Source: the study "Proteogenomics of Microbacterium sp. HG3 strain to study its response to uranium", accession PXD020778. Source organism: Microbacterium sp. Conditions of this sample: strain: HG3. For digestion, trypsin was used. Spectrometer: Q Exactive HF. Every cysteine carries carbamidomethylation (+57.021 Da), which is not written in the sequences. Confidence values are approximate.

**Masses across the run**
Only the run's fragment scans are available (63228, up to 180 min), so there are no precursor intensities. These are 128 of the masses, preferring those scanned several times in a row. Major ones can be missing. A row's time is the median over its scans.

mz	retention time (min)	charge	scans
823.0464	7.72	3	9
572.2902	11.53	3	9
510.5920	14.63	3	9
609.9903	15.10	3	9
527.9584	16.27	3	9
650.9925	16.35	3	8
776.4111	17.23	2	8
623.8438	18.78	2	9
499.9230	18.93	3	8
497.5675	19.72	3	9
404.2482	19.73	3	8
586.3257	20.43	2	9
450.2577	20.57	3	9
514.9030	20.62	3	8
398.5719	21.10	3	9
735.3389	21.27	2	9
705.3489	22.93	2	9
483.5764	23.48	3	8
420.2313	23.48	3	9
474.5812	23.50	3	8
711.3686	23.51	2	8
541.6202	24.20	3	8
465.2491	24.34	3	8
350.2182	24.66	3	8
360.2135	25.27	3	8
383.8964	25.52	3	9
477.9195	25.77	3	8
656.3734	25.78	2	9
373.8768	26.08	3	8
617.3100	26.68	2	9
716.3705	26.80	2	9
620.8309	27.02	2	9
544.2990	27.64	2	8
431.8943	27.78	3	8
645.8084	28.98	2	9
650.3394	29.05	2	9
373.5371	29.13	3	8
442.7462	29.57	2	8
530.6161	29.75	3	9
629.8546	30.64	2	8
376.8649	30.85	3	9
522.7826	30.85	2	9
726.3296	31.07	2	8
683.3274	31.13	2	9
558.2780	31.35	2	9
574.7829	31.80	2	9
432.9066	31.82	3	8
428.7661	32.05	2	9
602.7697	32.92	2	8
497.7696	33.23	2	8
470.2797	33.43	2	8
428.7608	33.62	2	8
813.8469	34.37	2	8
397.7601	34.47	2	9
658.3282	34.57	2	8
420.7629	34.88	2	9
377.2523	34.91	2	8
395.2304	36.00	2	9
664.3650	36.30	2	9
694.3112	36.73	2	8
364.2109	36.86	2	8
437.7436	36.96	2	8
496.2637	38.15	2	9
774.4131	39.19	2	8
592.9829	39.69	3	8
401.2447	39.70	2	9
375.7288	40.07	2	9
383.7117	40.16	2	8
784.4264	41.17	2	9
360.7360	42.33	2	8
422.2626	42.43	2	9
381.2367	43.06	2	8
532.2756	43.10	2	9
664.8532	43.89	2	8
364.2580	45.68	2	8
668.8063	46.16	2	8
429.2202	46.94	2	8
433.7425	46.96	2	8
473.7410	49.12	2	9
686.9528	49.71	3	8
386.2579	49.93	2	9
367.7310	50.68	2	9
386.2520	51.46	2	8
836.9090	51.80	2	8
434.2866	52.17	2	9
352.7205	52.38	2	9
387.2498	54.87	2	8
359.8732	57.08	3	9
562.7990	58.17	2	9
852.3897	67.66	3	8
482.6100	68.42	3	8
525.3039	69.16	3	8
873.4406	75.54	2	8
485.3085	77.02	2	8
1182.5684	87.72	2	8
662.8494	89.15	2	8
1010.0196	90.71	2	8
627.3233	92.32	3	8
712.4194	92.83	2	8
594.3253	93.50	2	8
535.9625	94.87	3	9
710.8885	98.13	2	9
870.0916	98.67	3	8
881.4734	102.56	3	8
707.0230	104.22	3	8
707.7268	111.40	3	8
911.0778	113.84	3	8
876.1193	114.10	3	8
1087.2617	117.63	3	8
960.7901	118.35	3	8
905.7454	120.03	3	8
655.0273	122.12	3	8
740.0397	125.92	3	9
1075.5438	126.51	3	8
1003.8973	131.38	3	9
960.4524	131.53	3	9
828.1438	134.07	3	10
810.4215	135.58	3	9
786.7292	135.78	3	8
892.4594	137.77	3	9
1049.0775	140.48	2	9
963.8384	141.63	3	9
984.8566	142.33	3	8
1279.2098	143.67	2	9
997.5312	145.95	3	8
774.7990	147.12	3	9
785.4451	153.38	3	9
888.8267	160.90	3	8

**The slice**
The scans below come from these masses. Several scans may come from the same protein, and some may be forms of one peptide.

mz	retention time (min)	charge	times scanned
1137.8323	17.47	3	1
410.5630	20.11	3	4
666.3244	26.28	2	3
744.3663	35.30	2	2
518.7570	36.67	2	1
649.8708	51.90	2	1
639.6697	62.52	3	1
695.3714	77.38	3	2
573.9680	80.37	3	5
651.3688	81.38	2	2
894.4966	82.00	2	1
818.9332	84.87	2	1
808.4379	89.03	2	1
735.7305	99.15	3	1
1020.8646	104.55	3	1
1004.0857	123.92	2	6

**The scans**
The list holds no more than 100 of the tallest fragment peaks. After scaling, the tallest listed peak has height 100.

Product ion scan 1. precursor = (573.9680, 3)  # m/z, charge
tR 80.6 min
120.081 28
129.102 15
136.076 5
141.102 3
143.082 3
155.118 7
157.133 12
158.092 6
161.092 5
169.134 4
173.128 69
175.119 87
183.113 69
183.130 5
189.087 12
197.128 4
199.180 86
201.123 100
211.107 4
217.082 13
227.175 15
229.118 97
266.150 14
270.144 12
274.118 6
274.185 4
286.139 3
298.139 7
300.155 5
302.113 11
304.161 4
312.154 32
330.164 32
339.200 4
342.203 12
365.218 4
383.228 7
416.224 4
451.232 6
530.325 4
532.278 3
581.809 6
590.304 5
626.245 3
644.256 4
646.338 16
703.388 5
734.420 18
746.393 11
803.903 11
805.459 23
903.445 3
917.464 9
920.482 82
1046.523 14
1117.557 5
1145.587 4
Sequences that fit:
  LDTVEVEDVLRFER | 99%
Fragment matches:
120.081: F immonium
158.092: y1-NH3
175.119: y1
189.087: int(DT-CO)
201.123: a2
211.107: b2-H2O
217.082: int(DT)
229.118: b2
304.161: y2
312.154: b3-H2O
330.164: b3
451.232: y3
532.278: y8^2
581.809: y9^2
590.304: y4-NH3
646.338: y10^2
703.388: y5-NH3
746.393: y12^2
803.903: y13^2
1046.523: y8-NH3
1145.587: y9-NH3
Likely also present: LIDAGFILER (2+, m/z 573.83): b2 227.175, b3 342.203, y6 734.420, y7 805.459, y8 920.482

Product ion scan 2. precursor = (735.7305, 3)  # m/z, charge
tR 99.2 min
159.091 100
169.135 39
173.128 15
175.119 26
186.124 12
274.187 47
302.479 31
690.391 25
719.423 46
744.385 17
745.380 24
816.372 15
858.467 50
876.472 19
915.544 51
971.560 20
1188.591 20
Sequences that fit:
  RAYVVTWIDDAPVGVFLQR | 90%
Protein: FBP domain-containing protein (NMQ05_15265, A0ACD4B4Y0, Microbacterium maritypicum)
Fragment matches:
159.091: W immonium
175.119: y1
690.391: b6
719.423: y6
858.467: y15^2
876.472: b7
915.544: y8
971.560: b8-H2O

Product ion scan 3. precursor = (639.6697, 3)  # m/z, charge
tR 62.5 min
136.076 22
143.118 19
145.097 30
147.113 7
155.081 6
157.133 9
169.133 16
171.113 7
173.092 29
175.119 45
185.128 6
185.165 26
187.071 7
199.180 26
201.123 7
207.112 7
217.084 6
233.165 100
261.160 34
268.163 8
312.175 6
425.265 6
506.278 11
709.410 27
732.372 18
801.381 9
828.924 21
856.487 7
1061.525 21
Sequences that fit:
  FLTEGRVEEFAGGVLHR | 90%
Fragment matches:
175.119: y1
187.071: int(EG)
233.165: a2
261.160: b2
312.175: y2
425.265: y3
709.410: y7
828.924: y15^2
856.487: y8
1061.525: b9

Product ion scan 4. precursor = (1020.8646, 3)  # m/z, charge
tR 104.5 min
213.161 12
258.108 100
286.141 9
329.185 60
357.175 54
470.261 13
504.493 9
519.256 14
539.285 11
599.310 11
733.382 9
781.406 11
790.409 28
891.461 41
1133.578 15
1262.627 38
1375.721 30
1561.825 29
Sequences that fit: none found

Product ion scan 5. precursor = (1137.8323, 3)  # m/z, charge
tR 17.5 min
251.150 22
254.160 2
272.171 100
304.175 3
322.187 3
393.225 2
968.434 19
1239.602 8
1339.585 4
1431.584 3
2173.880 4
Sequences that fit:
  HIAASDSETDTSTDAPSDGQADPSEGAPTGRDPR | 60%
Fragment matches:
251.150: b2
254.160: y2-H2O
272.171: y2
304.175: b3-H2O
322.187: b3
393.225: b4
1239.602: y12
1431.584: b14

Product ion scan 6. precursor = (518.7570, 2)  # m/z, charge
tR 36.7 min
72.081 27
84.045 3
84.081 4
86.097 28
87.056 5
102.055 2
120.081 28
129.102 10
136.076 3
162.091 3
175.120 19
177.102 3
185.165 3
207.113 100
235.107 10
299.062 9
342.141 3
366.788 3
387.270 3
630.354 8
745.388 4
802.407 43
Sequences that fit:
  SFGDNEVLR | 99%
Protein: L-cystine import ATP-binding protein TcyC (tcyC, A0A4Y4B1S1, Microbacterium maritypicum)
Fragment matches:
72.081: V immonium
84.045: E-H2O immonium
86.097: L/I immonium
87.056: N immonium
102.055: E immonium
120.081: F immonium
175.120: y1
207.113: a2
235.107: b2
387.270: y3
630.354: y5
745.388: y6
802.407: y7

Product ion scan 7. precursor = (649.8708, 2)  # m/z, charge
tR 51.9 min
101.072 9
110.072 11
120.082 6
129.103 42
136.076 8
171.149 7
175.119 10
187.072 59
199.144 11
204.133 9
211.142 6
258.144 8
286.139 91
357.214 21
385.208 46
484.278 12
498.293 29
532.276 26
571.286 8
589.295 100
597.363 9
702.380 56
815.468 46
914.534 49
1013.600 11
Sequences that fit:
  GEVVVLIGPSGSGK | 99%
Protein: L-cystine import ATP-binding protein TcyC (tcyC, A0A4Y4B1S1, Microbacterium maritypicum)
Fragment matches:
129.103: y1-H2O
171.149: int(VV-CO)
187.072: b2
199.144: int(VV)
204.133: y2
258.144: a3
286.139: b3
357.214: a4
385.208: b4
484.278: b5
498.293: y11-H2O^2
532.276: y6
571.286: y7-H2O
589.295: y7
597.363: b6
702.380: y8
815.468: y9
914.534: y10
1013.600: y11

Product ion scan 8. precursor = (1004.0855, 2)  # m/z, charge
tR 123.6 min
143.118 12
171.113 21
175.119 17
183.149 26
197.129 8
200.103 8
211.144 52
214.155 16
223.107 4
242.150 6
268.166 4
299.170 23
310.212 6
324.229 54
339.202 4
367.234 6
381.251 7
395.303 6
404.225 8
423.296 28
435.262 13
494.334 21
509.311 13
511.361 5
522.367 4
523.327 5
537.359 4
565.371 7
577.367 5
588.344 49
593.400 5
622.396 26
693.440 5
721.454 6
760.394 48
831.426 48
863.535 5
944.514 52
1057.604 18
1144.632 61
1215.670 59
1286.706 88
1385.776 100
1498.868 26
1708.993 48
Sequences that fit:
  VAQPLIVAASLIAGDALTQR | 99%
Fragment matches:
143.118: a2
171.113: b2
175.119: y1
183.149: int(PL-CO)
200.103: int(AQ)
211.144: int(PL)
242.150: int(VAA)
299.170: b3
324.229: int(PLI)
339.202: int(QPL)
404.225: y3
423.296: int(PLIV)
494.334: int(PLIVA)
509.311: b5
565.371: int(PLIVAA)
588.344: y5
622.396: b6
721.454: b7
760.394: y7
831.426: y8
863.535: b9
944.514: y9
1057.604: y10
1144.632: y11
1215.670: y12
1286.706: y13
1385.776: y14
1498.868: y15
1708.993: y17

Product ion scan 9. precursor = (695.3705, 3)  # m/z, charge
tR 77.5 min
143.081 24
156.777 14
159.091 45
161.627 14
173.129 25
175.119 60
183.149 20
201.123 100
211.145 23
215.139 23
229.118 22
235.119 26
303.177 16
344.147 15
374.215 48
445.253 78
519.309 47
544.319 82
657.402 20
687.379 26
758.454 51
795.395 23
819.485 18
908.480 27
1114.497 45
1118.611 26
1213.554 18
Sequences that fit:
  VEDTAPTRDEVLTLVAAAGR | 99%
Fragment matches:
143.081: int(AA)
175.119: y1
201.123: a2
215.139: int(LT)
229.118: b2
303.177: y3
344.147: b3
374.215: y4
445.253: y5
544.319: y6
657.402: y7
758.454: y8
1114.497: b10
1213.554: b11

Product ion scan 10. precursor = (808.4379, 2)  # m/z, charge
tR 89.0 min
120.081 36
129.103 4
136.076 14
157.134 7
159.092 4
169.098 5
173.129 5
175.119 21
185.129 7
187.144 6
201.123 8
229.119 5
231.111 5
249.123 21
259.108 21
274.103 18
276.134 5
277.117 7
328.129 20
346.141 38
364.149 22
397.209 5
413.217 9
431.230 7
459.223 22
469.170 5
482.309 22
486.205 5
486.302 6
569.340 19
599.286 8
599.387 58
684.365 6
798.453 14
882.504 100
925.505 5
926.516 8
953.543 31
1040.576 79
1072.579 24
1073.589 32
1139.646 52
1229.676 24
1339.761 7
Sequences that fit:
  EFSIVSAPADLPTLR | 99%
Protein: Flavodoxin reductase (F6W70_14940, A0AAD3X1S6, Microbacterium maritypicum)
Fragment matches:
120.081: F immonium
169.098: int(AP)
173.129: int(SI-CO)
175.119: y1
201.123: int(SI)
229.119: int(DL)
249.123: a2
259.108: b2-H2O
277.117: b2
346.141: b3-H2O
364.149: b3
397.209: int(PADL)
459.223: b4-H2O
486.302: y4
599.387: y5
882.504: y8
953.543: y9
1040.576: y10
1139.646: y11
1339.761: y13

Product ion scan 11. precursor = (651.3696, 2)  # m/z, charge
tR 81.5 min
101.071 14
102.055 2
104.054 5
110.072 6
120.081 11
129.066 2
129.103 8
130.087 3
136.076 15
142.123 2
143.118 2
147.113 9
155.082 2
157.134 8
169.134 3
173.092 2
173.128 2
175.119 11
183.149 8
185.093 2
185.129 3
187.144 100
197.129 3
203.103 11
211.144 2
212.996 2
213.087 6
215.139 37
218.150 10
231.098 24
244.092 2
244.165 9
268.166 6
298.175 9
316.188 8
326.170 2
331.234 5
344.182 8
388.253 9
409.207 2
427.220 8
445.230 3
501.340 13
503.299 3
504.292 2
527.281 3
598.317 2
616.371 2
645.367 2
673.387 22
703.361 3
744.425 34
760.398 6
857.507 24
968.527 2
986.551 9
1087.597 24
Sequences that fit:
  TLTELAGDLGLAK | 99%
Protein: IclR family transcriptional regulator (F6W70_15040, A0AAD3X234, Microbacterium maritypicum)
Fragment matches:
101.071: int(AG-CO)
102.055: E immonium
129.066: int(AG)
129.103: y1-H2O
130.087: y1-NH3
147.113: y1
157.134: int(LA-CO)
185.129: int(LA)
187.144: a2
197.129: b2-H2O
203.103: int(TE-CO)
213.087: int(TE-H2O)
215.139: b2
218.150: y2
231.098: int(TE)
244.092: int(AGD)
298.175: b3-H2O
316.188: b3
326.170: int(LTE-H2O)
331.234: y3
344.182: int(LTE)
388.253: y4
427.220: b4-H2O
445.230: b4
501.340: y5
616.371: y6
673.387: y7
744.425: y8
857.507: y9
986.551: y10
1087.597: y11

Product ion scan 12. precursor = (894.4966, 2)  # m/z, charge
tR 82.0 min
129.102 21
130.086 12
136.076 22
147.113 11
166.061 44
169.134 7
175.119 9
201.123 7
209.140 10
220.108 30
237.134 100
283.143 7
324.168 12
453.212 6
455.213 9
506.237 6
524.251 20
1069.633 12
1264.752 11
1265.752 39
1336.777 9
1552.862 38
Sequences that fit:
  VHSEAPVPVEELIAAVK | 90%
Fragment matches:
129.102: y1-H2O
130.086: y1-NH3
147.113: y1
209.140: a2
237.134: b2
324.168: b3
453.212: b4
455.213: int(PVEE)
506.237: b5-H2O
524.251: b5
1264.752: y12

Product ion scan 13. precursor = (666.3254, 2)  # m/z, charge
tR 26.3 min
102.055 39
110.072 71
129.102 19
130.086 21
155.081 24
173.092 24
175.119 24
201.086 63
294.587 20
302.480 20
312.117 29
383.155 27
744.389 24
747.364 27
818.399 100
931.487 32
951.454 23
Sequences that fit:
  EAEALAETDQVR | 90%
Protein: histidine kinase (F6W70_11285, A0AAD3ZY26, Microbacterium maritypicum)
Fragment matches:
102.055: a1
173.092: a2
175.119: y1
201.086: b2
312.117: b3-H2O
383.155: b4-H2O
747.364: y6
818.399: y7
931.487: y8

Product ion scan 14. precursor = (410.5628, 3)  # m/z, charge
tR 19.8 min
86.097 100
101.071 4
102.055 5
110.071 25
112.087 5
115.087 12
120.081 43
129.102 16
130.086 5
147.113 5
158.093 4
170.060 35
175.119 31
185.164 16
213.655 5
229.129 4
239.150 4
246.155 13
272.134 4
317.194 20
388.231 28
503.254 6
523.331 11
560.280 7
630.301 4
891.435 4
Sequences that fit:
  LVRPGFGDAAAR | 99%
Protein: tRNA (guanine-N(7)-)-methyltransferase (trmB, A0AAJ5V6S3, Microbacterium maritypicum)
Fragment matches:
86.097: L/I immonium
112.087: R-NH3 immonium
120.081: F immonium
158.093: y1-NH3
175.119: y1
185.164: a2
229.129: y2-NH3
246.155: y2
272.134: y6-NH3^2
317.194: y3
388.231: y4
503.254: y5
523.331: b5
560.280: y6

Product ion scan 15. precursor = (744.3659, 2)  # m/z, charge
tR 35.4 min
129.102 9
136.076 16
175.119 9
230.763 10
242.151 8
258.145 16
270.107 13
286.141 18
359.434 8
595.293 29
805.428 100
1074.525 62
Sequences that fit:
  DGLQPGDPLPGEHR | 90%
Protein: GntR family transcriptional regulator (NMQ05_16110, A0ACD4B4S7, Microbacterium maritypicum)
Fragment matches:
175.119: y1
242.151: int(LQ)
258.145: a3
270.107: int(PGD)
286.141: b3
595.293: y5
805.428: y7
1074.525: y10

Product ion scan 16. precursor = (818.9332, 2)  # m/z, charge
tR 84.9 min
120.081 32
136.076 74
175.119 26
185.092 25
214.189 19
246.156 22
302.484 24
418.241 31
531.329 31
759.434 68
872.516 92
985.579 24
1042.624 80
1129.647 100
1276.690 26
Sequences that fit:
  SATTM(+15.99)SGLLEVLATAR | 99%
Protein: IclR family transcriptional regulator (F6W70_15040, A0AAD3X234, Microbacterium maritypicum)
Fragment matches:
175.119: y1
246.156: y2
418.241: y4
531.329: y5
759.434: y7
872.516: y8
1042.624: y10
1129.647: y11
1276.690: y12

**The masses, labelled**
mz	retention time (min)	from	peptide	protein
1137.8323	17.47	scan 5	HIAASDSETDTSTDAPSDGQADPSEGAPTGRDPR (uncertain)	-
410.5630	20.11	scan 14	LVRPGFGDAAAR	trmB
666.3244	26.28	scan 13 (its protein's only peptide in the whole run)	EAEALAETDQVR	histidine kinase (A0AAD3ZY26) (rests on one peptide)
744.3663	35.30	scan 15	DGLQPGDPLPGEHR	GntR family transcriptional regulator (A0ACD4B4S7)
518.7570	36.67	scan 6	SFGDNEVLR	tcyC
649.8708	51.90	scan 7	GEVVVLIGPSGSGK	tcyC
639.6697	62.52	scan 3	FLTEGRVEEFAGGVLHR	-
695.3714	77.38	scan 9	VEDTAPTRDEVLTLVAAAGR	-
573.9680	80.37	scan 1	LDTVEVEDVLRFER	-
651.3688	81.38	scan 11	TLTELAGDLGLAK	IclR family transcriptional regulator (A0AAD3X234)
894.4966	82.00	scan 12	VHSEAPVPVEELIAAVK	-
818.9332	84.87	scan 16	SATTM(+15.99)SGLLEVLATAR	IclR family transcriptional regulator (A0AAD3X234)
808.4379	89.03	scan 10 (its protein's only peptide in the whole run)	EFSIVSAPADLPTLR	Flavodoxin reductase (A0AAD3X1S6) (rests on one peptide)
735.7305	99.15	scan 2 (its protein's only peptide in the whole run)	RAYVVTWIDDAPVGVFLQR	FBP domain-containing protein (A0ACD4B4Y0) (rests on one peptide)
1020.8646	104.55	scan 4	unknown	-
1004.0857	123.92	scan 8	VAQPLIVAASLIAGDALTQR	-

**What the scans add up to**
- Scans 6 and 7: 2 peptides of L-cystine import ATP-binding protein TcyC (tcyC, A0A4Y4B1S1, Microbacterium maritypicum). These scans cover residues 20-28 and 37-50 of its 267 residues.
- Scans 11 and 16: 2 peptides of IclR family transcriptional regulator (F6W70_15040, A0AAD3X234, Microbacterium maritypicum). These scans cover residues 33-45 and 175-190 of its 262 residues.